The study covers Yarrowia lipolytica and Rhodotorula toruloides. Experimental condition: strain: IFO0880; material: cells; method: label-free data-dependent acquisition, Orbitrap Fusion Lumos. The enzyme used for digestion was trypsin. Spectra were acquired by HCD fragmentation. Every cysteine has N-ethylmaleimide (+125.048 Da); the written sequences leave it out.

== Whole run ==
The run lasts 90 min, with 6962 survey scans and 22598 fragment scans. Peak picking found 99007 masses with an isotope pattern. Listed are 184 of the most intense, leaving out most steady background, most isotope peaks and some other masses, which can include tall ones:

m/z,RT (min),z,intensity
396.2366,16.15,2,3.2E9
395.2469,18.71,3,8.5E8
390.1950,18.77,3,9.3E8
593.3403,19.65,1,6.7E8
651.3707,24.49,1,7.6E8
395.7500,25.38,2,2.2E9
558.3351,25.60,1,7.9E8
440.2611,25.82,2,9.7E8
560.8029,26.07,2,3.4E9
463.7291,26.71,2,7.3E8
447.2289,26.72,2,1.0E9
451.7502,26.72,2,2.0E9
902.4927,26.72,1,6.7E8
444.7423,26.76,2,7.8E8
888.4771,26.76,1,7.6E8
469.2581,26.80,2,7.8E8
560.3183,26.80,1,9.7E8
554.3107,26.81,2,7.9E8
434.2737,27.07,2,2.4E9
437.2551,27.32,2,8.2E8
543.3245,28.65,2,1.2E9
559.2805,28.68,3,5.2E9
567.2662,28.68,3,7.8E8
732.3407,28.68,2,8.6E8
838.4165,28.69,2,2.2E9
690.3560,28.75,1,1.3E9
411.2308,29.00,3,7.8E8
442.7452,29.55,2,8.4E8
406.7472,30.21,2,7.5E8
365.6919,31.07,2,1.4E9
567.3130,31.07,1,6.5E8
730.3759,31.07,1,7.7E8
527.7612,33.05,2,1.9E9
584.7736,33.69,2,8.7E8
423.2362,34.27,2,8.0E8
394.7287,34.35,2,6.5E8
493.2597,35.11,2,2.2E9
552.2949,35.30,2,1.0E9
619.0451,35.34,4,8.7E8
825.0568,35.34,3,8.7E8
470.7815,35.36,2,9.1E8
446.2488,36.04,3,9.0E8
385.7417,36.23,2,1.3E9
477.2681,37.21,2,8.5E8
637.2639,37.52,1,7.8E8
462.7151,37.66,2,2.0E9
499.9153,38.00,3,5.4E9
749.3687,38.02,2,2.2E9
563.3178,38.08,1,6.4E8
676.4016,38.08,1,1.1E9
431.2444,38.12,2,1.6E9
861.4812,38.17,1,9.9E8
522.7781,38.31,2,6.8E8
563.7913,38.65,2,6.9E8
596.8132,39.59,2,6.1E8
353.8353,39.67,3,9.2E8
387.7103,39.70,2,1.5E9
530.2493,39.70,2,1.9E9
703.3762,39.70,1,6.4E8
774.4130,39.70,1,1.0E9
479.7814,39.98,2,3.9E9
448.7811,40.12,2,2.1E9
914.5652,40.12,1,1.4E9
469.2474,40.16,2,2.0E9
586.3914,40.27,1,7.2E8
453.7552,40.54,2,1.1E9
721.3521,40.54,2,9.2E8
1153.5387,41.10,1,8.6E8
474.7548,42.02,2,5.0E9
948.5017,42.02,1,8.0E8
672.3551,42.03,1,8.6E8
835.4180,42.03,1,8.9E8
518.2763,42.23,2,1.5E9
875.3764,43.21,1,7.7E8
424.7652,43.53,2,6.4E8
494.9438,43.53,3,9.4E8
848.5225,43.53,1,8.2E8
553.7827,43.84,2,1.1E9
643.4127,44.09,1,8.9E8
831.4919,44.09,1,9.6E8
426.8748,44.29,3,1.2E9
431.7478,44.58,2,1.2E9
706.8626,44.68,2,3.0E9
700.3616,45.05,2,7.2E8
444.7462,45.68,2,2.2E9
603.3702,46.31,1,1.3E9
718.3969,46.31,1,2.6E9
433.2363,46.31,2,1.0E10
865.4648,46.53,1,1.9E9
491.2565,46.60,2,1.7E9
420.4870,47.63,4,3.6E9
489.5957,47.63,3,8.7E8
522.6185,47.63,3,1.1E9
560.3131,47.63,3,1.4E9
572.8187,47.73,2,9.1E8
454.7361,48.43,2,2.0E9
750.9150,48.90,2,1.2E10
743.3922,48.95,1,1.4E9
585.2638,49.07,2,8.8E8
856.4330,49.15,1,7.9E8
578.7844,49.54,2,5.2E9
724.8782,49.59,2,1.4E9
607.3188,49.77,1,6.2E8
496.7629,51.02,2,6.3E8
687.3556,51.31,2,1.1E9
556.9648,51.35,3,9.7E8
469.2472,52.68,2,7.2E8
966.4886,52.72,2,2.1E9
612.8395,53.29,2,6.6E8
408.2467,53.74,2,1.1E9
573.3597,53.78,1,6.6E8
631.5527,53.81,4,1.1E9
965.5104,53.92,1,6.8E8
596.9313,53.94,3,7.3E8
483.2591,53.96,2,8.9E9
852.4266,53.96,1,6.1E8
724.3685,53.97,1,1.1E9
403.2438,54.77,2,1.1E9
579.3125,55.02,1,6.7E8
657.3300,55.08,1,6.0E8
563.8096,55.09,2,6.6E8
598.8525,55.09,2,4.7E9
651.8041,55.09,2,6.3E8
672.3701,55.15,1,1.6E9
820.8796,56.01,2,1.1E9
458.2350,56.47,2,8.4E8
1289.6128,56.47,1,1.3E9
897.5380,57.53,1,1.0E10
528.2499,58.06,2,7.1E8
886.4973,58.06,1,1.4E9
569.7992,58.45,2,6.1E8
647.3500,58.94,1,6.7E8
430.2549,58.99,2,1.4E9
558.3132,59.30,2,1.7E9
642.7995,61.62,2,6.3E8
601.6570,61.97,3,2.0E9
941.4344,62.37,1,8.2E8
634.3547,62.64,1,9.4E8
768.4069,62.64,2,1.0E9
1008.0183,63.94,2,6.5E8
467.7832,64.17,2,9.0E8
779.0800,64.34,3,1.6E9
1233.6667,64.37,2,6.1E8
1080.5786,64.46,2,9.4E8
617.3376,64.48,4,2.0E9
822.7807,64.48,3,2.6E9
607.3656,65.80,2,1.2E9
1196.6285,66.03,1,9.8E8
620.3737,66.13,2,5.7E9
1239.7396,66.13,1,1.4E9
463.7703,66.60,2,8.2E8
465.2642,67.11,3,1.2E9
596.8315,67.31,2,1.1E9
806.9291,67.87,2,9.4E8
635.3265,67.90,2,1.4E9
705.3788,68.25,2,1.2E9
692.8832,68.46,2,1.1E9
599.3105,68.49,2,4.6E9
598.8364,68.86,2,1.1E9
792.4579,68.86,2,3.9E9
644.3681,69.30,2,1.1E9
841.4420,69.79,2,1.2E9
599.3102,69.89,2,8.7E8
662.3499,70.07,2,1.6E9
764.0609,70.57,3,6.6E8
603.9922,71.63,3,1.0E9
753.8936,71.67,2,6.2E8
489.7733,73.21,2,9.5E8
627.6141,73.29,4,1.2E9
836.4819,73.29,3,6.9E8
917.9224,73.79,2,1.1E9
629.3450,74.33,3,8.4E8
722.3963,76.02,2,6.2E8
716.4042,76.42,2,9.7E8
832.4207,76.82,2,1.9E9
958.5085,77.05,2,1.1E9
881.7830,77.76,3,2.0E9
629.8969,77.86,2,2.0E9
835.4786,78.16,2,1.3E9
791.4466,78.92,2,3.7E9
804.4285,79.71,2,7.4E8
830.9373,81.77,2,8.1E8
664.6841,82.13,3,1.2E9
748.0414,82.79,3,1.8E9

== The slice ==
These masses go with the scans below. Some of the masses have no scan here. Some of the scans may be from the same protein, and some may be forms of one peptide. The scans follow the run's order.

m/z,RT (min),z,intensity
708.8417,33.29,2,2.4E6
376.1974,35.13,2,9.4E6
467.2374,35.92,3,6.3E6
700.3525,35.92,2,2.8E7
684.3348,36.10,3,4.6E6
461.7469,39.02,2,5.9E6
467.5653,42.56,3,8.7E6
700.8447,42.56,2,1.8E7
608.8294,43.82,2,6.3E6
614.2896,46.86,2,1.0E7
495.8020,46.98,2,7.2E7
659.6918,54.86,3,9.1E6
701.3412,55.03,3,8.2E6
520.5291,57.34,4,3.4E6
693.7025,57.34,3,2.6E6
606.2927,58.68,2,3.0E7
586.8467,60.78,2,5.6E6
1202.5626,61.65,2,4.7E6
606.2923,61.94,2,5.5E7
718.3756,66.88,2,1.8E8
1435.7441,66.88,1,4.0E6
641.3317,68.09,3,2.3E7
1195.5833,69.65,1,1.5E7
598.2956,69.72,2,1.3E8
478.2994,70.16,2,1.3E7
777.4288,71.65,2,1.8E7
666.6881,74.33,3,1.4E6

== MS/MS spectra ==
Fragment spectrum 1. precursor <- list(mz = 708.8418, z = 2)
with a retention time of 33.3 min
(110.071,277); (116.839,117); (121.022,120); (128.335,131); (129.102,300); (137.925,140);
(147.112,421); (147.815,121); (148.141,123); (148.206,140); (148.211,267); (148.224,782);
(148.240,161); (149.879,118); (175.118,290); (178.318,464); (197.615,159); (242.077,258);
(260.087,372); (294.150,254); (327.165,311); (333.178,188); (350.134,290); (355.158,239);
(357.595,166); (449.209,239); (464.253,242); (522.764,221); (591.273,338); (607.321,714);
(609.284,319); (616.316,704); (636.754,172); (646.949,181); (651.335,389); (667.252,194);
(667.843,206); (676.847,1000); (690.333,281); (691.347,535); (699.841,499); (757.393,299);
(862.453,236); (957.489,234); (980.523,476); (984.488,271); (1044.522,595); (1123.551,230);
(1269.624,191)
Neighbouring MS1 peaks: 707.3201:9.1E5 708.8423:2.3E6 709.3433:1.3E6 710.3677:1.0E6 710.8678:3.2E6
Call: DGSISAEHGLGVM[Oxidation]K
Chance of being right: 99%
From: a variant or close relative of FAD-binding PCMH-type domain-containing protein (AAT19DRAFT_16643, A0A2T0A3Y0)
Ion assignments:
- y1, 147.112
- y2, 294.150
- y9, 957.489
- y10, 1044.522
- y10^2, 522.764
- y13^2, 651.335
- b3, 260.087
- b12, 1123.551
- y1-H2O, 129.102
- y10-CH4SO, 980.523
- b3-H2O, 242.077
- b4-H2O, 355.158
- parent-CH4SO^2, 676.847
- parent-H2O^2, 699.841
- H immonium, 110.071

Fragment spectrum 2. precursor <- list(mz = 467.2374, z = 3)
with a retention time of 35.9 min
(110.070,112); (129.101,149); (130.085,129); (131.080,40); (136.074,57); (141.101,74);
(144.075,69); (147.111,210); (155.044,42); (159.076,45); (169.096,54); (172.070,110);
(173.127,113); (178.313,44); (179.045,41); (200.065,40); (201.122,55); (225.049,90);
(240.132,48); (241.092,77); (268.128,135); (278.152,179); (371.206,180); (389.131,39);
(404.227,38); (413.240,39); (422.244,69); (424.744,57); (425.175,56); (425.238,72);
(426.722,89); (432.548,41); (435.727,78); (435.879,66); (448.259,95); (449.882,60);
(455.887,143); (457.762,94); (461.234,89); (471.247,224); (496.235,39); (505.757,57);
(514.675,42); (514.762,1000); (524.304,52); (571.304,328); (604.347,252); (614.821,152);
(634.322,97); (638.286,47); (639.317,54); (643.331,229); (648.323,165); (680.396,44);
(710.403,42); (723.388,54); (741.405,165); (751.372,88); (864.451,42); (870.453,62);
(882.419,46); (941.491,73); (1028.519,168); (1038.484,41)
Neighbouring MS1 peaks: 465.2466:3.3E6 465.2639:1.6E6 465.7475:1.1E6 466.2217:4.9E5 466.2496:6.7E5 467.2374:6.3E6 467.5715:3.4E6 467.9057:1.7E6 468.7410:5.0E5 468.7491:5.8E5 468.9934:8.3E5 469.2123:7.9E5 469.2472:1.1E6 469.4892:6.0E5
Call: NGSISAEHGVGIMK
Chance of being right: 99%
From: FAD-binding PCMH-type domain-containing protein (AAT19DRAFT_16643, A0A2T0A3Y0)
Ion assignments:
- y1, 147.111
- y2, 278.152
- y4, 448.259
- y6, 604.347
- y7, 741.405
- y7^2, 371.206
- y8, 870.453
- y8^2, 435.727
- y9, 941.491
- y9^2, 471.247
- y10, 1028.519
- y10^2, 514.762
- y11^2, 571.304
- y12^2, 614.821
- y13^2, 643.331
- b2, 172.070
- y1-H2O, 129.101
- y1-NH3, 130.085
- y8-H2O^2, 426.722
- y10-H2O^2, 505.757
- y13-H2O^2, 634.322
- b2-NH3, 155.044
- b3-H2O, 241.092
- b11-H2O^2, 496.235
- a2, 144.075
- parent-H2O^3, 461.234
- int SA-CO, 131.080
- int SA, 159.076
- int SI-CO, 173.127
- int SI, 201.122
- int SAEH, 425.175
- H immonium, 110.070

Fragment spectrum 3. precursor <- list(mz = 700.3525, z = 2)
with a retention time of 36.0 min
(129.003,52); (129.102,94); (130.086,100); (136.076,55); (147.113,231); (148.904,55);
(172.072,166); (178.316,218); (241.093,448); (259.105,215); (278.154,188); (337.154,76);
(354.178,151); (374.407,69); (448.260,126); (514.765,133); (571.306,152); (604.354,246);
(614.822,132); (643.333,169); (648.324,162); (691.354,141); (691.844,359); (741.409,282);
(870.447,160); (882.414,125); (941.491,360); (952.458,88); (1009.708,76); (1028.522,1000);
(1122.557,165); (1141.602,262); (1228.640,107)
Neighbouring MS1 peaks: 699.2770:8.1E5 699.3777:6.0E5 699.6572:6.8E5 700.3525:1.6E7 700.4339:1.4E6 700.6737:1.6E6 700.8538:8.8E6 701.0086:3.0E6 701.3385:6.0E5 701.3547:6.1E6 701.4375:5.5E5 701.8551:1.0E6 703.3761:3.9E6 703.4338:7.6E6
Same neutral mass as scan 2, at another charge and at about the same time. Shared peaks include that scan's y7, y8, y9, y10, y10^2, y11^2, y12^2 and y13^2.
Call: NGSISAEHGVGIMK
Chance of being right: 99%
From: FAD-binding PCMH-type domain-containing protein (AAT19DRAFT_16643, A0A2T0A3Y0)
Ion assignments:
- y1, 147.113
- y2, 278.154
- y4, 448.260
- y6, 604.354
- y7, 741.409
- y8, 870.447
- y9, 941.491
- y10, 1028.522
- y10^2, 514.765
- y11, 1141.602
- y11^2, 571.306
- y12, 1228.640
- y12^2, 614.822
- y13^2, 643.333
- b2, 172.072
- b3, 259.105
- b10, 952.458
- b12, 1122.557
- y1-H2O, 129.102
- y1-NH3, 130.086
- b3-H2O, 241.093
- b4-H2O, 354.178
- parent-H2O^2, 691.354
- parent-NH3^2, 691.844

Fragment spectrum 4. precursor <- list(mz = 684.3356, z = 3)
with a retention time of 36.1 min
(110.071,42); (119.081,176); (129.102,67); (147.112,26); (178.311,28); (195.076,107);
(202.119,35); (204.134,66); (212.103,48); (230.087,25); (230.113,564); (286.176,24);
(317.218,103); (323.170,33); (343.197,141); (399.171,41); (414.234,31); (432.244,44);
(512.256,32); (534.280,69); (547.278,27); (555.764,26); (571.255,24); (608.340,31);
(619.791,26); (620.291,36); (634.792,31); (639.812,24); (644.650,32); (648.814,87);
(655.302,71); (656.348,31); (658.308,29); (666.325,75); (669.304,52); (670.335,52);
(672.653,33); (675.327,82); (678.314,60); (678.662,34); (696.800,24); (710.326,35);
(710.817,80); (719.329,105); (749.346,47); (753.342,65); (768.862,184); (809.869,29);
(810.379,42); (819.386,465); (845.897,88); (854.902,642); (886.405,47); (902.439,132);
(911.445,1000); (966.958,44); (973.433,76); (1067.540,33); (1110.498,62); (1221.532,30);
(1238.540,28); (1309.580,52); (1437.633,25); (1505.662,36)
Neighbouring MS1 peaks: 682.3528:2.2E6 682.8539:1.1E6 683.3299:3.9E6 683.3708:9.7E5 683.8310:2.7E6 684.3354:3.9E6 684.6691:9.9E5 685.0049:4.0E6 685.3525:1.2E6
Call: TQLATVQAQHSHAMDDLGK
Chance of being right: 99%
From: Cell polarity protein, Tea1 (FGENESH: predicted gene_5.529, A0A0K3CDX1)
Ion assignments:
- y1, 147.112
- y2, 204.134
- y3, 317.218
- y4, 432.244
- y5, 547.278
- y6, 678.314
- y7, 749.346
- y8, 886.405
- y9, 973.433
- y10, 1110.498
- y11, 1238.540
- y11^2, 619.791
- y12, 1309.580
- y12^2, 655.302
- y13, 1437.633
- y13^2, 719.329
- y14^2, 768.862
- y15^2, 819.386
- y16^2, 854.902
- y17^2, 911.445
- b2, 230.113
- b3, 343.197
- b4, 414.234
- b15^2, 810.379
- y1-H2O, 129.102
- y11-NH3, 1221.532
- y13-H2O^2, 710.326
- y13-NH3^2, 710.817
- y16-H2O^2, 845.897
- y17-H2O^2, 902.439
- y18-NH3^2, 966.958
- b2-H2O, 212.103
- a2, 202.119
- parent-NH3^3, 678.662
- int LAT, 286.176
- H immonium, 110.071
- y11^2 13C, 620.291

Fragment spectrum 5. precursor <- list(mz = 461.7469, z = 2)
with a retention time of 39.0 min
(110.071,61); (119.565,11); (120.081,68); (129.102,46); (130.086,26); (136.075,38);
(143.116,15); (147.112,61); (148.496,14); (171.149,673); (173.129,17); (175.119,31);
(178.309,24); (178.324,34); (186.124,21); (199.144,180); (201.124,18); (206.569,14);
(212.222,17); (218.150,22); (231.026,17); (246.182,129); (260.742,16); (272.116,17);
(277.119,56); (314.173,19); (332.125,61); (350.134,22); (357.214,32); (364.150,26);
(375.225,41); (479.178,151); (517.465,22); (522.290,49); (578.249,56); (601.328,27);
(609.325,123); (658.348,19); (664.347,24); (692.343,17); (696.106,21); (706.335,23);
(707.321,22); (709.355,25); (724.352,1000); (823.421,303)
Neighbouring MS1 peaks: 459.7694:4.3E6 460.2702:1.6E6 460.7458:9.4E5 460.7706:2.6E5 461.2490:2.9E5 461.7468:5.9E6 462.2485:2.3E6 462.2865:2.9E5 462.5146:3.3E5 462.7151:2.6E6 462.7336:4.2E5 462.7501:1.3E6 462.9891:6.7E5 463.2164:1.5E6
Call: VVDSFEVK
Chance of being right: 99%
From: Myosin 5 (FGENESH: predicted gene_17.57, A0A0K3CQS6)
Ion assignments:
- y1, 147.112
- y2, 246.182
- y3, 375.225
- y4, 522.290
- y5, 609.325
- y6, 724.352
- y7, 823.421
- b2, 199.144
- b3, 314.173
- y1-H2O, 129.102
- y1-NH3, 130.086
- y3-H2O, 357.214
- y6-H2O, 706.335
- y6-NH3, 707.321
- a2, 171.149
- int FE, 277.119
- int DSF-H2O, 332.125
- int DSF, 350.134
- int SFE, 364.150
- int DSFE, 479.178
- F immonium, 120.081

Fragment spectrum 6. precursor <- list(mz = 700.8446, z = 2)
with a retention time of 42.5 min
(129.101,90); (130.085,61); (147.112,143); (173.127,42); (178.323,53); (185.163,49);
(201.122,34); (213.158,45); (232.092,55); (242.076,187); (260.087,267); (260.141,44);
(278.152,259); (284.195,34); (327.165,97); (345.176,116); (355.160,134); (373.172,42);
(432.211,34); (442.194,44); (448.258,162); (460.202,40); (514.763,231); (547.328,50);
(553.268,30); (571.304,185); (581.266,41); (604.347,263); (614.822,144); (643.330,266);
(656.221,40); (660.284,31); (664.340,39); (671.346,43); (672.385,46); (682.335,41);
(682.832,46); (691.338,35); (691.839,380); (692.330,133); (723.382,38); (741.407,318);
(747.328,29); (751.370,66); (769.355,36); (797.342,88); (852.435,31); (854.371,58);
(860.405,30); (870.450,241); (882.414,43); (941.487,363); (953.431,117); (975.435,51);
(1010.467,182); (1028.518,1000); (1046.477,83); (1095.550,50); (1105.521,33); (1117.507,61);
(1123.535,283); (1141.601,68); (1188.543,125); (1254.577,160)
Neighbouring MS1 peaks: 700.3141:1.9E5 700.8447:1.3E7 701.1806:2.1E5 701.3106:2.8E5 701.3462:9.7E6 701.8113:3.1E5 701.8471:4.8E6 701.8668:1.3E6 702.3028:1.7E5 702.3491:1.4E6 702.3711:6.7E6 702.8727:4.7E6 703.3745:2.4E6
Compared with scan 1, the neutral mass is about 15.99 Da lighter. Recurring here: scan 1's b3, b12 and y1. Shifted by that mass, divided by the ion's charge: that scan's y2 to 278.152, y9 to 941.487, y10 to 1028.518, y10^2 to 514.763, y13^2 to 643.330.
Call: DGSISAEHGLGVMK
Chance of being right: 99%
From: a variant or close relative of FAD-binding PCMH-type domain-containing protein (AAT19DRAFT_16643, A0A2T0A3Y0)
Ion assignments:
- y1, 147.112
- y2, 278.152
- y5, 547.328
- y6, 604.347
- y7, 741.407
- y8, 870.450
- y9, 941.487
- y10, 1028.518
- y10^2, 514.763
- y11, 1141.601
- y11^2, 571.304
- y12^2, 614.822
- y13^2, 643.330
- b3, 260.087
- b4, 373.172
- b5, 460.202
- b7, 660.284
- b8, 797.342
- b9, 854.371
- b12, 1123.535
- b13, 1254.577
- y1-H2O, 129.101
- y1-NH3, 130.085
- y2-H2O, 260.141
- y8-H2O, 852.435
- b3-H2O, 242.076
- b4-H2O, 355.160
- b5-H2O, 442.194
- b12-H2O, 1105.521
- b12-H2O^2, 553.268
- a3, 232.092
- a4, 345.176
- a5, 432.211
- parent-H2O^2, 691.839
- parent-NH3^2, 692.330
- int SI-CO, 173.127
- int SI, 201.122

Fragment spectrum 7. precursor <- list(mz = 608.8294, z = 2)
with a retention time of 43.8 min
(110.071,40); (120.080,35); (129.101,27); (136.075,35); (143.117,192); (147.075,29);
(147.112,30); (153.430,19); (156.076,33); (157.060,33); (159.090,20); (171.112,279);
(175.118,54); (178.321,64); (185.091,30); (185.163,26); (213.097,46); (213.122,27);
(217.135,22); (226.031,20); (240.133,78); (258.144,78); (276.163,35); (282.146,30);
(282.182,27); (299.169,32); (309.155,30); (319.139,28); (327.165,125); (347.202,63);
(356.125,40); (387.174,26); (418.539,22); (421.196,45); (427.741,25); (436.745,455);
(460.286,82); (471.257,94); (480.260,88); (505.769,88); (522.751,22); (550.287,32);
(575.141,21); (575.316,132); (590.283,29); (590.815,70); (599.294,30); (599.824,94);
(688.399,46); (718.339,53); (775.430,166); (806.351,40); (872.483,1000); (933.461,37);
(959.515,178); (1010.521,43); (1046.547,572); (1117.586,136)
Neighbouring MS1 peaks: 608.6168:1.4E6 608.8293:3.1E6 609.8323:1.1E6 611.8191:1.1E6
Call: VASSPSIDIATR
Chance of being right: 99%
From: UDP-glucose:glycoprotein glucosyltransferase (AAT19DRAFT_9128, A0A2T0AJC7)
Ion assignments:
- y1, 175.118
- y2, 276.163
- y3, 347.202
- y4, 460.286
- y5, 575.316
- y6, 688.399
- y7, 775.430
- y8, 872.483
- y8^2, 436.745
- y9, 959.515
- y9^2, 480.260
- y10, 1046.547
- y11, 1117.586
- b2, 171.112
- b3, 258.144
- y8-H2O^2, 427.741
- y9-H2O^2, 471.257
- y11-H2O^2, 550.287
- b3-H2O, 240.133
- b4-H2O, 327.165
- a2, 143.117
- parent-H2O^2, 599.824
- int SP, 185.091

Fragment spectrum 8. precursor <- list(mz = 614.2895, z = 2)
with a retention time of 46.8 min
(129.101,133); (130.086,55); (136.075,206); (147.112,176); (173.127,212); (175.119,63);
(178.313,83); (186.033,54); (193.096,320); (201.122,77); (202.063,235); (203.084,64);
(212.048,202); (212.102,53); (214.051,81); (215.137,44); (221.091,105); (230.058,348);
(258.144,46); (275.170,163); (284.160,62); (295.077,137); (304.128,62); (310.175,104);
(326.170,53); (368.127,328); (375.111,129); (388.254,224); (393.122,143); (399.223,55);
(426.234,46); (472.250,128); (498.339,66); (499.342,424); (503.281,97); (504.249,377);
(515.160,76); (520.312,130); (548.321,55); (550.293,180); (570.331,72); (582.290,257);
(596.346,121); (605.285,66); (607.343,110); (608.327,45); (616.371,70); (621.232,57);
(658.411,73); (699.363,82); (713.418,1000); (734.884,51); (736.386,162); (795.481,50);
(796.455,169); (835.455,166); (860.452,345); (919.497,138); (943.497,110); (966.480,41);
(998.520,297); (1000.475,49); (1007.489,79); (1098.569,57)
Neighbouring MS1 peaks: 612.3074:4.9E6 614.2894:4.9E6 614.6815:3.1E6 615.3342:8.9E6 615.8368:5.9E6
Call: GYM[Oxidation]M[Oxidation]PLDLGAK
Chance of being right: 99%
From: FAD-binding PCMH-type domain-containing protein (AAT19DRAFT_16643, A0A2T0A3Y0)
Ion assignments:
- y1, 147.112
- y3, 275.170
- y4, 388.254
- y5, 503.281
- y6, 616.371
- y7, 713.418
- y8, 860.452
- y9, 1007.489
- y9^2, 504.249
- b2, 221.091
- b3, 368.127
- b4, 515.160
- y1-H2O, 129.101
- y1-NH3, 130.086
- y2-NH3, 201.122
- y3-NH3, 258.144
- y8-CH4SO, 796.455
- y9-CH4SO^2, 472.250
- b3-CH4SO, 304.128
- a2, 193.096
- parent-CH4SO^2, 582.290
- parent-H2O^2, 605.285
- int M[Oxidation]M[Oxidation], 295.077
- int PLD, 326.170
- int LDLG, 399.223
- Y immonium, 136.075

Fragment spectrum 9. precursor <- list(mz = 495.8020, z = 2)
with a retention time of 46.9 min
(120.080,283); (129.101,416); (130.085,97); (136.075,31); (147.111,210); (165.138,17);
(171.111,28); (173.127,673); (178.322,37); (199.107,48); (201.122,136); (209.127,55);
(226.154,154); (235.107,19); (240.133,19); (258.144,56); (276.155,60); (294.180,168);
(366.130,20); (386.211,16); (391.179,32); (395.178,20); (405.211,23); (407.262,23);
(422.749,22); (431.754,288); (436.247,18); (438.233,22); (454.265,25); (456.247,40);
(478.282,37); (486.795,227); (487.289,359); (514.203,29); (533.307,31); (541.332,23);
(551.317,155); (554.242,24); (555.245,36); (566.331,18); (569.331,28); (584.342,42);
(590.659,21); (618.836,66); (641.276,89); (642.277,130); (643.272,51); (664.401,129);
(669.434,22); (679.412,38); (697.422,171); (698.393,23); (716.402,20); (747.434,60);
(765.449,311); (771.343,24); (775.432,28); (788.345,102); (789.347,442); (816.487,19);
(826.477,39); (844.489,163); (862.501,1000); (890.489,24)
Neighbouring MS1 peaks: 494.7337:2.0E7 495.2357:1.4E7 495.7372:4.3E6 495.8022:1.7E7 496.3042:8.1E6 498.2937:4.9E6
Call: KPTLGSIFK
Chance of being right: 99%
From: Myosin 5 (FGENESH: predicted gene_17.57, A0A0K3CQS6)
Ion assignments:
- y1, 147.111
- y2, 294.180
- y3, 407.262
- y5, 551.317
- y6, 664.401
- y7, 765.449
- y8, 862.501
- y8^2, 431.754
- b2, 226.154
- b6, 584.342
- b7, 697.422
- b8, 844.489
- b8^2, 422.749
- y1-H2O, 129.101
- y1-NH3, 130.085
- y5-H2O, 533.307
- y7-H2O, 747.434
- b2-NH3, 209.127
- b6-H2O, 566.331
- b7-H2O, 679.412
- b8-H2O, 826.477
- parent-H2O^2, 486.795
- parent-NH3^2, 487.289
- int LG, 171.111
- int SI-CO, 173.127
- int PT, 199.107
- int SI, 201.122
- int LGS-H2O, 240.133
- int LGS, 258.144
- int GSIF, 405.211
- int PTLGS, 456.247
- int PTLGSI, 569.331
- F immonium, 120.080

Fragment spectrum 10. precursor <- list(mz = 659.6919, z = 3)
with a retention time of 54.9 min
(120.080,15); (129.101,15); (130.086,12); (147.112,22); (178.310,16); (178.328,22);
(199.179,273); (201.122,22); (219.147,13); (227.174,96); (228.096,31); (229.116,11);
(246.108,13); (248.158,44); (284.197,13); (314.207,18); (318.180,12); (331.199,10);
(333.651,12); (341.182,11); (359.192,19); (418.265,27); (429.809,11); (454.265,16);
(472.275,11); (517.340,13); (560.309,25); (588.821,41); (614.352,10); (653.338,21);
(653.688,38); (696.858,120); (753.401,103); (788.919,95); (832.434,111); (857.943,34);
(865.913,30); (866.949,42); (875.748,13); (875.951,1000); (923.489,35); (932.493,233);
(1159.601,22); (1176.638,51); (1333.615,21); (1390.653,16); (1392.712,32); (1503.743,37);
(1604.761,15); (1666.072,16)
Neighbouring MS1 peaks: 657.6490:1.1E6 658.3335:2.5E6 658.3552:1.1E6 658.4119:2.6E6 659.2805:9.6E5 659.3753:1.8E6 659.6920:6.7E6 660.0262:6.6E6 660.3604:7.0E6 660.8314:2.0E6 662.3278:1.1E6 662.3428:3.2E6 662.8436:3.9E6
Call: ILSSAISEPDRYQVGLTK
Chance of being right: 99%
From: Myosin 5 (FGENESH: predicted gene_17.57, A0A0K3CQS6)
Ion assignments:
- y1, 147.112
- y2, 248.158
- y4, 418.265
- y10, 1176.638
- y10^2, 588.821
- y11^2, 653.338
- y12, 1392.712
- y12^2, 696.858
- y13^2, 753.401
- y14^2, 788.919
- y15^2, 832.434
- y16^2, 875.951
- y17^2, 932.493
- b2, 227.174
- b3, 314.207
- b5, 472.275
- y1-H2O, 129.101
- y1-NH3, 130.086
- y4-NH3^2, 201.122
- y10-NH3, 1159.601
- y16-H2O^2, 866.949
- y17-H2O^2, 923.489
- b5-H2O, 454.265
- a2, 199.179
- parent-H2O^3, 653.688
- int SSA-H2O, 228.096
- int SSA, 246.108
- int LSSA, 359.192

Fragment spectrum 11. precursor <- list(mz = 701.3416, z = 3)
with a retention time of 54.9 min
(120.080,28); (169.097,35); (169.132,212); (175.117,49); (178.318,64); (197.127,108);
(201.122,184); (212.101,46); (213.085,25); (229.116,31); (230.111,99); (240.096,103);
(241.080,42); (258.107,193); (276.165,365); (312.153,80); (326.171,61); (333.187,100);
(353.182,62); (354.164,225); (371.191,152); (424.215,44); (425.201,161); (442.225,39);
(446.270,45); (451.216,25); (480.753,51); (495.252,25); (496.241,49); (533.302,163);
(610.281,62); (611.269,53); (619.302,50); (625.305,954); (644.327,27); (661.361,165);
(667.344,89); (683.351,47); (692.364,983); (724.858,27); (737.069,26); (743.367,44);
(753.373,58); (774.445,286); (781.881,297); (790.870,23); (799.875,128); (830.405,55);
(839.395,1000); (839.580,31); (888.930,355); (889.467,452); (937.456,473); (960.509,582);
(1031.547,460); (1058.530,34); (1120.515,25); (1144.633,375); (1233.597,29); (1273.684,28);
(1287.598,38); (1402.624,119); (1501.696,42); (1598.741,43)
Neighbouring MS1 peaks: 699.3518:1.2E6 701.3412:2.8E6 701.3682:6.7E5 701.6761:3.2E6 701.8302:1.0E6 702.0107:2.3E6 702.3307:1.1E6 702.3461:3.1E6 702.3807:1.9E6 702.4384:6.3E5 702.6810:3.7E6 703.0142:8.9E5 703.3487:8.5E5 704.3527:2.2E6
Call: DLPVDGGDYLSARPAPSDTR
Chance of being right: 99%
From: Alpha/Beta hydrolase fold (FGENESH: predicted gene_8.225, A0A0K3CFL3)
Ion assignments:
- y1, 175.117
- y2, 276.165
- y7, 743.367
- y12^2, 667.344
- y13^2, 724.858
- y14^2, 753.373
- y15^2, 781.881
- y16^2, 839.395
- y17^2, 888.930
- y18^2, 937.456
- y18^3, 625.305
- b2, 229.116
- b3, 326.171
- a2, 201.122
- int PVD, 312.153
- int PAPS, 353.182
Probably mixed in: QELAADLQSLGTR [z=2] - b2 258.107, y3 333.187, b3 371.191, b4 442.225, y4 446.270, y5 533.302, y6 661.361, y7 774.445, y8 889.467, y9 960.509, y10 1031.547, y11 1144.633

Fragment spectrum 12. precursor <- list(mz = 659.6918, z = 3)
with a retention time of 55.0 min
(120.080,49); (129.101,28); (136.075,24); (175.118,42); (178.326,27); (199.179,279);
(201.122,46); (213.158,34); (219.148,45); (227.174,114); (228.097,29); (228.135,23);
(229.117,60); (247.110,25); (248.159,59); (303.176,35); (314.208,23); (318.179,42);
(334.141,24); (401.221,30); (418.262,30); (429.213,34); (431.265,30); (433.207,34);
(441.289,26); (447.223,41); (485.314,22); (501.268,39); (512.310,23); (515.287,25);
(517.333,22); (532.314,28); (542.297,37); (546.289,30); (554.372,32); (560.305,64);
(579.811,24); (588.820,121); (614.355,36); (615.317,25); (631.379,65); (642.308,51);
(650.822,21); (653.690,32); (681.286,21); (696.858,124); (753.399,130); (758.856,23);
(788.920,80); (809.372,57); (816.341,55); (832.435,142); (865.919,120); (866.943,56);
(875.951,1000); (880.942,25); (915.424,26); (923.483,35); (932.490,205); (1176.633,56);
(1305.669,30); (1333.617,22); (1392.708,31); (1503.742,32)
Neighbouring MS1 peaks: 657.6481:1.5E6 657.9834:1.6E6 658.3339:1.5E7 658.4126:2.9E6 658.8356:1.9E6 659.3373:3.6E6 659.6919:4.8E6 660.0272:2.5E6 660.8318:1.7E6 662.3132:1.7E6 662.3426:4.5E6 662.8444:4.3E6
The same precursor as scan 10 and at about the same time. The peaks in common include that scan's y10^2, y12, y12^2, y13^2, y14^2, y15^2, y16^2 and y17^2.
Call: ILSSAISEPDRYQVGLTK
Chance of being right: 99%
From: Myosin 5 (FGENESH: predicted gene_17.57, A0A0K3CQS6)
Ion assignments:
- y2, 248.159
- y4, 418.262
- y5, 517.333
- y10, 1176.633
- y10^2, 588.820
- y11, 1305.669
- y12, 1392.708
- y12^2, 696.858
- y13^2, 753.399
- y14^2, 788.920
- y15^2, 832.435
- y16^2, 875.951
- y17^2, 932.490
- b2, 227.174
- b3, 314.208
- y1-H2O, 129.101
- y4-NH3^2, 201.122
- y10-H2O^2, 579.811
- y16-H2O^2, 866.943
- y17-H2O^2, 923.483
- a2, 199.179
- parent-H2O^3, 653.690
- int QV, 228.135
- Y immonium, 136.075

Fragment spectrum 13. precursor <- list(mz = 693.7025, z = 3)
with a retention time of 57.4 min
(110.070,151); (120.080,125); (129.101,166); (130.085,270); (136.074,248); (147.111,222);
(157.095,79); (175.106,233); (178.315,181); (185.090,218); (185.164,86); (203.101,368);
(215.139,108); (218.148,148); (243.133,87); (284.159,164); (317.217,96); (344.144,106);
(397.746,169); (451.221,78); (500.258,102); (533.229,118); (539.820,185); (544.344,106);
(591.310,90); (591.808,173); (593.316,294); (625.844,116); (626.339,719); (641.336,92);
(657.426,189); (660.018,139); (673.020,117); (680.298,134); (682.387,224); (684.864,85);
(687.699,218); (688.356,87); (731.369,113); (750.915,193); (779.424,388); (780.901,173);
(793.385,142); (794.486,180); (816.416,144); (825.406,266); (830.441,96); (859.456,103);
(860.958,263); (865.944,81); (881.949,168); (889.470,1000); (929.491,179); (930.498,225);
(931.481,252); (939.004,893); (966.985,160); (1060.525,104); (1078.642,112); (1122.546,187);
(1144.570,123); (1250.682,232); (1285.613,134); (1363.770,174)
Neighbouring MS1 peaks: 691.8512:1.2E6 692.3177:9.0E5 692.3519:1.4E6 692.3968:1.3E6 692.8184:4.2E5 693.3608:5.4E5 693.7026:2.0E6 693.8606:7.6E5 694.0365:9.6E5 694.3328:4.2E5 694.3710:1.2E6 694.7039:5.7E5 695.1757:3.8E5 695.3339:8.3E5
Call: TTVGYGHIGDGNLHINIVAK
Chance of being right: 99%
From: FAD-binding PCMH-type domain-containing protein (AAT19DRAFT_16643, A0A2T0A3Y0)
Ion assignments:
- y1, 147.111
- y2, 218.148
- y3, 317.217
- y5, 544.344
- y6, 657.426
- y7, 794.486
- y7^2, 397.746
- y10, 1078.642
- y10^2, 539.820
- y12, 1250.682
- y12^2, 625.844
- y13, 1363.770
- y13^2, 682.387
- y14^2, 750.915
- y15^2, 779.424
- y16^2, 860.958
- y17^2, 889.470
- y17^3, 593.316
- y18^2, 939.004
- y18^3, 626.339
- y19^3, 660.018
- b2, 203.101
- b13, 1285.613
- b16^2, 825.406
- b17^2, 881.949
- b18^2, 931.481
- y1-H2O, 129.101
- y1-NH3, 130.085
- y18-NH3^2, 930.498
- b2-H2O, 185.090
- b3-H2O, 284.159
- a2, 175.106
- parent-H2O^3, 687.699
- int VG, 157.095
- H immonium, 110.070
- Y immonium, 136.074

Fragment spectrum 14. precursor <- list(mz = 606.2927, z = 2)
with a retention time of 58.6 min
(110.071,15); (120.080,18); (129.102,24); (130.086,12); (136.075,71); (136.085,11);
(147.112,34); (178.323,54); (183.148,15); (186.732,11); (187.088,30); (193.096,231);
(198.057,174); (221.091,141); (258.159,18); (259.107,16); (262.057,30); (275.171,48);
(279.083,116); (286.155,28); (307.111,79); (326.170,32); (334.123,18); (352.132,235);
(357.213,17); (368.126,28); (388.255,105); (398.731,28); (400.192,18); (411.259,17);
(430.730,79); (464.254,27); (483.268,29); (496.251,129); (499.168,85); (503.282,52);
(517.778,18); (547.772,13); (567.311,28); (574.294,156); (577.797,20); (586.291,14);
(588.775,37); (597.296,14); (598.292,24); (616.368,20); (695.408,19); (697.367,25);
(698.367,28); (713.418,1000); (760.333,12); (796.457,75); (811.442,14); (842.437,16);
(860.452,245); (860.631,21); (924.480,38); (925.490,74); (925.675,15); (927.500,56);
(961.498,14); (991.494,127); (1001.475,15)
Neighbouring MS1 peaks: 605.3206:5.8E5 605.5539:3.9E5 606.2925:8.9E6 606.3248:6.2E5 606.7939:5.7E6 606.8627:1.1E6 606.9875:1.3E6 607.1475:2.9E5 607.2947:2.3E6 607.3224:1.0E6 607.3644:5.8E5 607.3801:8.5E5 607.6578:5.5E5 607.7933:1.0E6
Relative to scan 8, the neutral mass is about 15.99 Da lighter. The peaks in common include scan 8's b2, y1, y3, y4, y5, y6, y7 and y8. Moved by the same mass, divided by the ion's charge: that scan's b3 to 352.132, b4 to 499.168, y9 to 991.494, y9^2 to 496.251.
Call: GYMM[Oxidation]PLDLGAK
Chance of being right: 99%
From: FAD-binding PCMH-type domain-containing protein (AAT19DRAFT_16643, A0A2T0A3Y0)
Ion assignments:
- y1, 147.112
- y3, 275.171
- y4, 388.255
- y5, 503.282
- y6, 616.368
- y7, 713.418
- y7^2, 357.213
- y8, 860.452
- y8^2, 430.730
- y9, 991.494
- y9^2, 496.251
- b2, 221.091
- b3, 352.132
- b4, 499.168
- y1-H2O, 129.102
- y1-NH3, 130.086
- y7-H2O, 695.408
- y8-CH4SO, 796.457
- y8-H2O, 842.437
- y8-CH4SO^2, 398.731
- y9-CH4SO, 927.500
- y9-CH4SO^2, 464.254
- b3-H2O, 334.123
- b7-CH4SO, 760.333
- b10-CH4SO, 1001.475
- a2, 193.096
- parent-CH4SO^2, 574.294
- int MM[Oxidation], 279.083
- int PLD, 326.170
- int PLDLGA, 567.311
- Y immonium, 136.075

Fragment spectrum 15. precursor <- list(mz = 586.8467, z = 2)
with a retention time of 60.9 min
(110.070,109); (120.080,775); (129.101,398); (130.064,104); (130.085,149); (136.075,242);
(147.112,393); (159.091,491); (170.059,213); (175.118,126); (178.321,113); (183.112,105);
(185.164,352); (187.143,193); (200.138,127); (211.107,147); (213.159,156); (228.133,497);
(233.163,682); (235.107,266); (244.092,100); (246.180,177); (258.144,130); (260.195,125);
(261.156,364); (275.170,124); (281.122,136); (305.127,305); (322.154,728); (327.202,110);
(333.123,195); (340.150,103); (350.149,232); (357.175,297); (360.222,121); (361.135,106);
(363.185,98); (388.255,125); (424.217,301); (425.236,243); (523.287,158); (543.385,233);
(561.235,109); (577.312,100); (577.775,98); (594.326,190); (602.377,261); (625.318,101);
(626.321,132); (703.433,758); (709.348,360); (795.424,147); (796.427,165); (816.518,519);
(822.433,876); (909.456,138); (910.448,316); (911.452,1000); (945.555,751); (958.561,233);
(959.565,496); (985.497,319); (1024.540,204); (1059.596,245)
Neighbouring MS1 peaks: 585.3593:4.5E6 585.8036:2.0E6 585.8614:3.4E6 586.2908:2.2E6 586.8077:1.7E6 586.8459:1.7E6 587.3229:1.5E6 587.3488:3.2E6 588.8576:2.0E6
Call: LNELTTLIQK
Chance of being right: 99%
From: Myosin 5 (FGENESH: predicted gene_17.57, A0A0K3CQS6)
Ion assignments:
- y1, 147.112
- y2, 275.170
- y3, 388.255
- y5, 602.377
- y6, 703.433
- y7, 816.518
- y8, 945.555
- y9, 1059.596
- b2, 228.133
- b3, 357.175
- y1-H2O, 129.101
- y1-NH3, 130.085
- y2-NH3, 258.144
- b2-NH3, 211.107
- b3-NH3, 340.150
- a2, 200.138

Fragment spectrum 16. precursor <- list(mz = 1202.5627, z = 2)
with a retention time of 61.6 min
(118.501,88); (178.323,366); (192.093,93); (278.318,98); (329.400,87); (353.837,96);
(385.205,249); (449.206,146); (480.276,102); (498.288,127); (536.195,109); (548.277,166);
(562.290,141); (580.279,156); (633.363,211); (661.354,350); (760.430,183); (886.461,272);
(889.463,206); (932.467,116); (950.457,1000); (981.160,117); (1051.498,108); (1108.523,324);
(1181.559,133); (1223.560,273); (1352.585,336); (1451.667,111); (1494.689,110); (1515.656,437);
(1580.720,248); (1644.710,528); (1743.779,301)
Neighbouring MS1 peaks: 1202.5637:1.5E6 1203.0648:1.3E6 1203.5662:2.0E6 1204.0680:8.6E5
Call: VLYDGLVEYEDGTPATTSQM[Oxidation]AK
Chance of being right: 90%
From: quinol--cytochrome-c reductase (RHTO0S_01e16226g, A0A061AGC8)
Ion assignments:
- y5, 580.279
- y9, 950.457
- y10, 1051.498
- y11, 1108.523
- y12, 1223.560
- y13, 1352.585
- y14, 1515.656
- y15, 1644.710
- y16, 1743.779
- b5, 548.277
- b6, 661.354
- b7, 760.430
- b8, 889.463
- b10, 1181.559
- y9-CH4SO, 886.461
- y9-H2O, 932.467
- y14-CH4SO, 1451.667
- a6, 633.363
- int DGLV, 385.205

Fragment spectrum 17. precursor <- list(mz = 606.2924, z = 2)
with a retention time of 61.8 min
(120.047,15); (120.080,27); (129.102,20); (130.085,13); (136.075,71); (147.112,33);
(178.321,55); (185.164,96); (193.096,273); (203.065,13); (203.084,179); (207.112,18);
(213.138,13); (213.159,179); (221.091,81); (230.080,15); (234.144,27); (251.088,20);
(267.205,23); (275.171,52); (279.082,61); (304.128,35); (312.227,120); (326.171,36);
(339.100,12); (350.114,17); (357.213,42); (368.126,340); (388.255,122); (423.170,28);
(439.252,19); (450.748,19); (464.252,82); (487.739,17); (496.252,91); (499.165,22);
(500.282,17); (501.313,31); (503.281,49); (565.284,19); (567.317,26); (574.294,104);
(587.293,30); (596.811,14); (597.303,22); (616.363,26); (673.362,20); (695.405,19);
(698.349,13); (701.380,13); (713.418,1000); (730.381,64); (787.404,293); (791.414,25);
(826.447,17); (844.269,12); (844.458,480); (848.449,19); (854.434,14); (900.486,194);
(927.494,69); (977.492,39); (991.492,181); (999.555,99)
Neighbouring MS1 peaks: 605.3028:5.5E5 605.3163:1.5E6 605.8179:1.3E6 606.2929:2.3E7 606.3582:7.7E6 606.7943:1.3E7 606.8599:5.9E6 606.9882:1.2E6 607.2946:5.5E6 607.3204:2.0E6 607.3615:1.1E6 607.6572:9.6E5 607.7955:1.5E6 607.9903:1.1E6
The same precursor as scan 14, but 3 min later. A modification may sit on another residue here, which would move the fragments between the two sites. The peaks in common include scan 14's y3, y4, y5, y6, y7, y7^2, y9 and y9^2.
Call: GYM[Oxidation]MPLDLGAK
Chance of being right: 99%
From: FAD-binding PCMH-type domain-containing protein (AAT19DRAFT_16643, A0A2T0A3Y0)
Ion assignments:
- y1, 147.112
- y3, 275.171
- y4, 388.255
- y5, 503.281
- y6, 616.363
- y7, 713.418
- y7^2, 357.213
- y8, 844.458
- y9, 991.492
- y9^2, 496.252
- b2, 221.091
- b3, 368.126
- b4, 499.165
- y1-H2O, 129.102
- y1-NH3, 130.085
- y7-H2O, 695.405
- y8-H2O, 826.447
- y9-CH4SO, 927.494
- y9-CH4SO^2, 464.252
- y9-NH3^2, 487.739
- b2-H2O, 203.084
- b3-CH4SO, 304.128
- b3-H2O, 350.114
- a2, 193.096
- parent-CH4SO^2, 574.294
- int M[Oxidation]M-CO, 251.088
- int M[Oxidation]M, 279.082
- int PLD, 326.171
- int PLDL, 439.252
- Y immonium, 136.075

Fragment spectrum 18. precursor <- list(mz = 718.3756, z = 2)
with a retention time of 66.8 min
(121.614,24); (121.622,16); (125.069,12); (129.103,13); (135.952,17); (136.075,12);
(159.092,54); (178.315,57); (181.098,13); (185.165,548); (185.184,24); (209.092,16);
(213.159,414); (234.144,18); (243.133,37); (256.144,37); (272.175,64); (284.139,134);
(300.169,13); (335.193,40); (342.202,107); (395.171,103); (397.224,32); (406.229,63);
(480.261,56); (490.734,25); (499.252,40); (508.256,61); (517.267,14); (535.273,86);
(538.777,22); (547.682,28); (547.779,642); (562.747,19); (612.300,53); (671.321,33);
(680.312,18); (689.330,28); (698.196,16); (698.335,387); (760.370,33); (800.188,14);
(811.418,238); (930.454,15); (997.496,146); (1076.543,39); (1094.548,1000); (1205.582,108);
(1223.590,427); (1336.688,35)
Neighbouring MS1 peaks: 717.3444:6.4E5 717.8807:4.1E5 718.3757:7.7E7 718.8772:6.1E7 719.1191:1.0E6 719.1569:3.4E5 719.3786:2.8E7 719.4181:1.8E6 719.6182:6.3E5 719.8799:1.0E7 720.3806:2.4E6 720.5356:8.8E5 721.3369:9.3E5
Call: VIEPWIYEATSK
Chance of being right: 99%
From: FAD-binding PCMH-type domain-containing protein (AAT19DRAFT_16643, A0A2T0A3Y0)
Ion assignments:
- y2, 234.144
- y3, 335.193
- y4, 406.229
- y5, 535.273
- y6, 698.335
- y7, 811.418
- y8, 997.496
- y8^2, 499.252
- y9, 1094.548
- y9^2, 547.779
- y10, 1223.590
- y10^2, 612.300
- y11, 1336.688
- b2, 213.159
- b3, 342.202
- y1-H2O, 129.103
- y9-H2O, 1076.543
- y9-H2O^2, 538.777
- y10-H2O, 1205.582
- a2, 185.165
- int IE, 243.133
- int PW-CO, 256.144
- int WI-CO, 272.175
- int PW, 284.139
- int WI, 300.169
- int PWI, 397.224
- int PWIYE, 689.330
- int PWIYEA, 760.370
- Y immonium, 136.075
- W immonium, 159.092

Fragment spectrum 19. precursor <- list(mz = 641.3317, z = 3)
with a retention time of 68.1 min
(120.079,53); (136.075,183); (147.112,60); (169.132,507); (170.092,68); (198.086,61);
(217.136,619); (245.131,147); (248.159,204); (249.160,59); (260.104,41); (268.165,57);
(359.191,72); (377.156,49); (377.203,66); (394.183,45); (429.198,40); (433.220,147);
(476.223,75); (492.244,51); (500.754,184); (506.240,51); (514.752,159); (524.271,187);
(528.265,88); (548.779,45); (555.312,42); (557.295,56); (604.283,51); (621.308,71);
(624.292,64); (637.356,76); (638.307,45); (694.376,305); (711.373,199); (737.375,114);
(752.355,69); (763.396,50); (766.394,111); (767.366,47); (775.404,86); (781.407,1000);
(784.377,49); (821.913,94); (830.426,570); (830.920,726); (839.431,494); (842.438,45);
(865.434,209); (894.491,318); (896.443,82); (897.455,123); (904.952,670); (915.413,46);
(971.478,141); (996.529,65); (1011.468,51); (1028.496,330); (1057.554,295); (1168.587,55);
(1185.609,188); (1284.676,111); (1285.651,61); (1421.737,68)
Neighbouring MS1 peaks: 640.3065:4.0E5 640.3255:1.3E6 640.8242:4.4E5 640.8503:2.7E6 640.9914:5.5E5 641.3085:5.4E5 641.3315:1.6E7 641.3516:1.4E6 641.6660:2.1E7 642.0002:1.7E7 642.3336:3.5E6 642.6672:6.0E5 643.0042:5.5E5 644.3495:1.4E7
Call: LMQQHVQYLSGLFETK
Chance of being right: 99%
From: E3 ubiquitin protein ligase (FGENESH: predicted gene_3.617, A0A0K3CCP3)
Ion assignments:
- y1, 147.112
- y2, 248.159
- y3, 377.203
- y4, 524.271
- y5, 637.356
- y6, 694.376
- y7, 781.407
- y8, 894.491
- y9, 1057.554
- y10, 1185.609
- y11, 1284.676
- y12, 1421.737
- y12^2, 711.373
- y13^2, 775.404
- y14^2, 839.431
- y15^2, 904.952
- b2, 245.131
- b5, 638.307
- b6, 737.375
- b7, 865.434
- b7^2, 433.220
- b8, 1028.496
- b8^2, 514.752
- y3-H2O, 359.191
- y7-H2O, 763.396
- y10-NH3, 1168.587
- y13-H2O^2, 766.394
- y14-H2O^2, 830.426
- y14-NH3^2, 830.920
- y15-NH3^2, 896.443
- b8-NH3, 1011.468
- b8-NH3^2, 506.240
- a2, 217.136
- int MQ, 260.104
- int QQH, 394.183
- int QYLS, 492.244
- F immonium, 120.079
- Y immonium, 136.075

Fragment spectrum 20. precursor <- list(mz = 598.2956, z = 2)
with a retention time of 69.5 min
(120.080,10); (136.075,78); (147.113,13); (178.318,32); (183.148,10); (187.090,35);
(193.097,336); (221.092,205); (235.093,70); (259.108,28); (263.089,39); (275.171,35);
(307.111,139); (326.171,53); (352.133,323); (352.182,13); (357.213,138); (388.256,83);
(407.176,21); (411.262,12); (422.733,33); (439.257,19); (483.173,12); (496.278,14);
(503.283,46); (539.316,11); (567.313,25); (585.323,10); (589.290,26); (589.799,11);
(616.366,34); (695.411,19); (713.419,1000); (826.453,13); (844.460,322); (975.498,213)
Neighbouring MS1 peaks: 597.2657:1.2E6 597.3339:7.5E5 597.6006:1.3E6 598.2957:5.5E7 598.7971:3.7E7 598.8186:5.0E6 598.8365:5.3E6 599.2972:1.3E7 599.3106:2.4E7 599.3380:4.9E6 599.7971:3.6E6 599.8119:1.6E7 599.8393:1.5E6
Compared with scan 17, this peptide measures about 15.99 Da lighter. Recurring here: that scan's y1, y3, y4, y5, y6, y7, y7^2 and y8. Moved by the same mass: scan 17's b3 to 352.133, b4 to 483.173, y9 to 975.498.
Call: GYMMPLDLGAK
Chance of being right: 99%
From: FAD-binding PCMH-type domain-containing protein (AAT19DRAFT_16643, A0A2T0A3Y0)
Ion assignments:
- y1, 147.113
- y3, 275.171
- y4, 388.256
- y5, 503.283
- y6, 616.366
- y7, 713.419
- y7^2, 357.213
- y8, 844.460
- y8^2, 422.733
- y9, 975.498
- b2, 221.092
- b3, 352.133
- b4, 483.173
- y7-H2O, 695.411
- y8-H2O, 826.453
- a2, 193.097
- parent-H2O^2, 589.290
- int MM-CO, 235.093
- int MM, 263.089
- int PLD, 326.171
- int PLDL, 439.257
- int PLDLG, 496.278
- int PLDLGA, 567.313
- Y immonium, 136.075

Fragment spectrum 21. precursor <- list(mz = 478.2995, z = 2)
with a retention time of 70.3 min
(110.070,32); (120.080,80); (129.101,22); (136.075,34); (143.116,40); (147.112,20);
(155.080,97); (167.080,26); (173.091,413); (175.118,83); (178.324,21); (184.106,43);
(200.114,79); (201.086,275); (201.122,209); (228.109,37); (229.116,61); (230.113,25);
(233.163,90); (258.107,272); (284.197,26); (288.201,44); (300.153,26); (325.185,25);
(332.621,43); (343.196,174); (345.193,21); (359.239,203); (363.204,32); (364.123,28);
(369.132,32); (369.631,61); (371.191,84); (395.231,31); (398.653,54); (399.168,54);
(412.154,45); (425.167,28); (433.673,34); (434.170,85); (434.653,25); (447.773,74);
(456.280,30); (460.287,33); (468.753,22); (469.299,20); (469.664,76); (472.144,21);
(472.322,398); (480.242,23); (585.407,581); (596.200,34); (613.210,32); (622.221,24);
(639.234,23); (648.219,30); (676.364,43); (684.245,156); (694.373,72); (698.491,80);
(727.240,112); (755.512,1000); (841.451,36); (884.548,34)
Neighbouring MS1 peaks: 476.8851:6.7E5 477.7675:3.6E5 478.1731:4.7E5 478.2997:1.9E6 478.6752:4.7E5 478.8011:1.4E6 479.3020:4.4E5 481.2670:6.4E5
Call: AEGLLLALR
Chance of being right: 99%
From: E3 ubiquitin protein ligase (FGENESH: predicted gene_3.617, A0A0K3CCP3)
Ion assignments:
- y1, 175.118
- y2, 288.201
- y3, 359.239
- y4, 472.322
- y5, 585.407
- y6, 698.491
- y7, 755.512
- y8, 884.548
- b2, 201.086
- b3, 258.107
- b4, 371.191
- a2, 173.091
- a3, 230.113
- a4, 343.196
- int GLL, 284.197
- int EGL, 300.153

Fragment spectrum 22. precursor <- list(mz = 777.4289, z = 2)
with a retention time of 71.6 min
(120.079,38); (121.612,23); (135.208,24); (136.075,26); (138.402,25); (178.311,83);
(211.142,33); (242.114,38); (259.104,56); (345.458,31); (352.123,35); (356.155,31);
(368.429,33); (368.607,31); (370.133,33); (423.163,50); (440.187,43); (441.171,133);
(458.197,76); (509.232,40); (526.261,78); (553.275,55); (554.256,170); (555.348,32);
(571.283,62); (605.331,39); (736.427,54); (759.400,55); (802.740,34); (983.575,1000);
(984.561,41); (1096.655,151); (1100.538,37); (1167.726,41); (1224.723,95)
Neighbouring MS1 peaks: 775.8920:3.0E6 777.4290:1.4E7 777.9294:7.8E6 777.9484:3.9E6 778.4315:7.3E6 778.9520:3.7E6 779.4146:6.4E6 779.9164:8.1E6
Call: SGNAGALPPDLSLITK
Chance of being right: 90%
From: quinol--cytochrome-c reductase (RHTO0S_01e16226g, A0A061AGC8)
Ion assignments:
- y9, 983.575
- y10, 1096.655
- y12, 1224.723
- b3, 259.104
- b6, 458.197
- b7, 571.283
- b5-NH3, 370.133
- b6-H2O, 440.187
- b6-NH3, 441.171
- b7-H2O, 553.275
- b7-NH3, 554.256
- int LP, 211.142

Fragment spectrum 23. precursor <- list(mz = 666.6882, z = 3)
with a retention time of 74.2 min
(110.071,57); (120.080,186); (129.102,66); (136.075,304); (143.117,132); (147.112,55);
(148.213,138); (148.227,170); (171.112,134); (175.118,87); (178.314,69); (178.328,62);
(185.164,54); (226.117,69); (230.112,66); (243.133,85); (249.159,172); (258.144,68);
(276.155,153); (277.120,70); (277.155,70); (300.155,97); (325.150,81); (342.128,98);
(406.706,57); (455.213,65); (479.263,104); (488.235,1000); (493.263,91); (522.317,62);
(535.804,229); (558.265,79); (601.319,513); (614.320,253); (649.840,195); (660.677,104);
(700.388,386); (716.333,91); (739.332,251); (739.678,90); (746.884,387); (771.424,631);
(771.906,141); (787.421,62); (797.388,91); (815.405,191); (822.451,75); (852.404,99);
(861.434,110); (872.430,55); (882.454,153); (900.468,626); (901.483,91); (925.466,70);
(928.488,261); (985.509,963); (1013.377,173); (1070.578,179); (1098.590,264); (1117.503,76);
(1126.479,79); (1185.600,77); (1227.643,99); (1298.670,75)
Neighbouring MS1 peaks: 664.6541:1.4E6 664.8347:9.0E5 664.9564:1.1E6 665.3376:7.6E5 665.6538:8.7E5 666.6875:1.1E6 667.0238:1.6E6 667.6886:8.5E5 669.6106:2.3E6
Call: YGSLHGTVLGIEAVLPDEK
Chance of being right: 99%
From: FAD-binding PCMH-type domain-containing protein (AAT19DRAFT_16643, A0A2T0A3Y0)
Ion assignments:
- y1, 147.112
- y2, 276.155
- y4, 488.235
- y5, 601.319
- y6, 700.388
- y7, 771.424
- y8, 900.468
- y10, 1070.578
- b5, 558.265
- b7, 716.333
- b8, 815.405
- b9, 928.488
- b10, 985.509
- b10^2, 493.263
- b11, 1098.590
- b12, 1227.643
- b12^2, 614.320
- b13, 1298.670
- b13^2, 649.840
- y1-H2O, 129.102
- y2-H2O, 258.144
- y8-H2O, 882.454
- b8-H2O, 797.388
- int LG-CO, 143.117
- int LG, 171.112
- int IE, 243.133
- int GIE, 300.155
- int PDE, 342.128
- int LPDE, 455.213
- H immonium, 110.071
- Y immonium, 136.075

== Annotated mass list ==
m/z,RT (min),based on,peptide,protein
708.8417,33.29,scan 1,DGSISAEHGLGVM[Oxidation]K,a variant or close relative of FAD-binding PCMH-type domain-containing protein (A0A2T0A3Y0)
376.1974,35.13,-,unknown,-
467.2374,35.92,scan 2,NGSISAEHGVGIMK,FAD-binding PCMH-type domain-containing protein (A0A2T0A3Y0)
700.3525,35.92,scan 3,NGSISAEHGVGIMK,FAD-binding PCMH-type domain-containing protein (A0A2T0A3Y0)
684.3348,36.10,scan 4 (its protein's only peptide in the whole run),TQLATVQAQHSHAMDDLGK,"Cell polarity protein, Tea1 (A0A0K3CDX1) (rests on one peptide)"
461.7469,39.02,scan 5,VVDSFEVK,Myosin 5 (A0A0K3CQS6)
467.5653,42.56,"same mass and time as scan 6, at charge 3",DGSISAEHGLGVMK,a variant or close relative of FAD-binding PCMH-type domain-containing protein (A0A2T0A3Y0)
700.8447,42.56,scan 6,DGSISAEHGLGVMK,a variant or close relative of FAD-binding PCMH-type domain-containing protein (A0A2T0A3Y0)
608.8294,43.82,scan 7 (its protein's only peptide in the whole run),VASSPSIDIATR,UDP-glucose:glycoprotein glucosyltransferase (A0A2T0AJC7) (rests on one peptide)
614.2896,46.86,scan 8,GYM[Oxidation]M[Oxidation]PLDLGAK,FAD-binding PCMH-type domain-containing protein (A0A2T0A3Y0)
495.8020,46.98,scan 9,KPTLGSIFK,Myosin 5 (A0A0K3CQS6)
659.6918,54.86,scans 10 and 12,ILSSAISEPDRYQVGLTK,Myosin 5 (A0A0K3CQS6)
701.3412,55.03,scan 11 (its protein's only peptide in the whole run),DLPVDGGDYLSARPAPSDTR,Alpha/Beta hydrolase fold (A0A0K3CFL3) (rests on one peptide)
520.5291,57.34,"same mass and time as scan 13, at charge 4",TTVGYGHIGDGNLHINIVAK,FAD-binding PCMH-type domain-containing protein (A0A2T0A3Y0)
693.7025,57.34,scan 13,TTVGYGHIGDGNLHINIVAK,FAD-binding PCMH-type domain-containing protein (A0A2T0A3Y0)
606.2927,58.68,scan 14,GYMM[Oxidation]PLDLGAK,FAD-binding PCMH-type domain-containing protein (A0A2T0A3Y0)
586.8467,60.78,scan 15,LNELTTLIQK,Myosin 5 (A0A0K3CQS6)
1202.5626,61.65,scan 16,VLYDGLVEYEDGTPATTSQM[Oxidation]AK,quinol--cytochrome-c reductase (A0A061AGC8)
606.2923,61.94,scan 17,GYM[Oxidation]MPLDLGAK,FAD-binding PCMH-type domain-containing protein (A0A2T0A3Y0)
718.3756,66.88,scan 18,VIEPWIYEATSK,FAD-binding PCMH-type domain-containing protein (A0A2T0A3Y0)
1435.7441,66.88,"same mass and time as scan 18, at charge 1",VIEPWIYEATSK,FAD-binding PCMH-type domain-containing protein (A0A2T0A3Y0)
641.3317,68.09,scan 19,LMQQHVQYLSGLFETK,E3 ubiquitin protein ligase (A0A0K3CCP3)
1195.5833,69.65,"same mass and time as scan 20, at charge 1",GYMMPLDLGAK,FAD-binding PCMH-type domain-containing protein (A0A2T0A3Y0)
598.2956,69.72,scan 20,GYMMPLDLGAK,FAD-binding PCMH-type domain-containing protein (A0A2T0A3Y0)
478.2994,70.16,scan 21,AEGLLLALR,E3 ubiquitin protein ligase (A0A0K3CCP3)
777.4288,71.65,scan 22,SGNAGALPPDLSLITK,quinol--cytochrome-c reductase (A0A061AGC8)
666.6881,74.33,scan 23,YGSLHGTVLGIEAVLPDEK,FAD-binding PCMH-type domain-containing protein (A0A2T0A3Y0)

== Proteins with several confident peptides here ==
- Scans 1, 2, 3, 6, 8, 13, 14, 17, 18, 20 and 23: 6 peptides of FAD-binding PCMH-type domain-containing protein (AAT19DRAFT_16643, A0A2T0A3Y0) or of its close relatives.
- Scans 5, 9, 10, 12 and 15: 4 peptides of Myosin 5 (FGENESH: predicted gene_17.57, A0A0K3CQS6). These scans cover residues 731-739, 831-848, 867-876 and 2035-2042 of its 2058 residues.
- Scans 16 and 22: 2 peptides of quinol--cytochrome-c reductase (RHTO0S_01e16226g, A0A061AGC8). These scans cover residues 176-191 and 236-257 of its 315 residues.
- Scans 19 and 21: 2 peptides of E3 ubiquitin protein ligase (FGENESH: predicted gene_3.617, A0A0K3CCP3). These scans cover residues 364-379 and 530-538 of its 879 residues.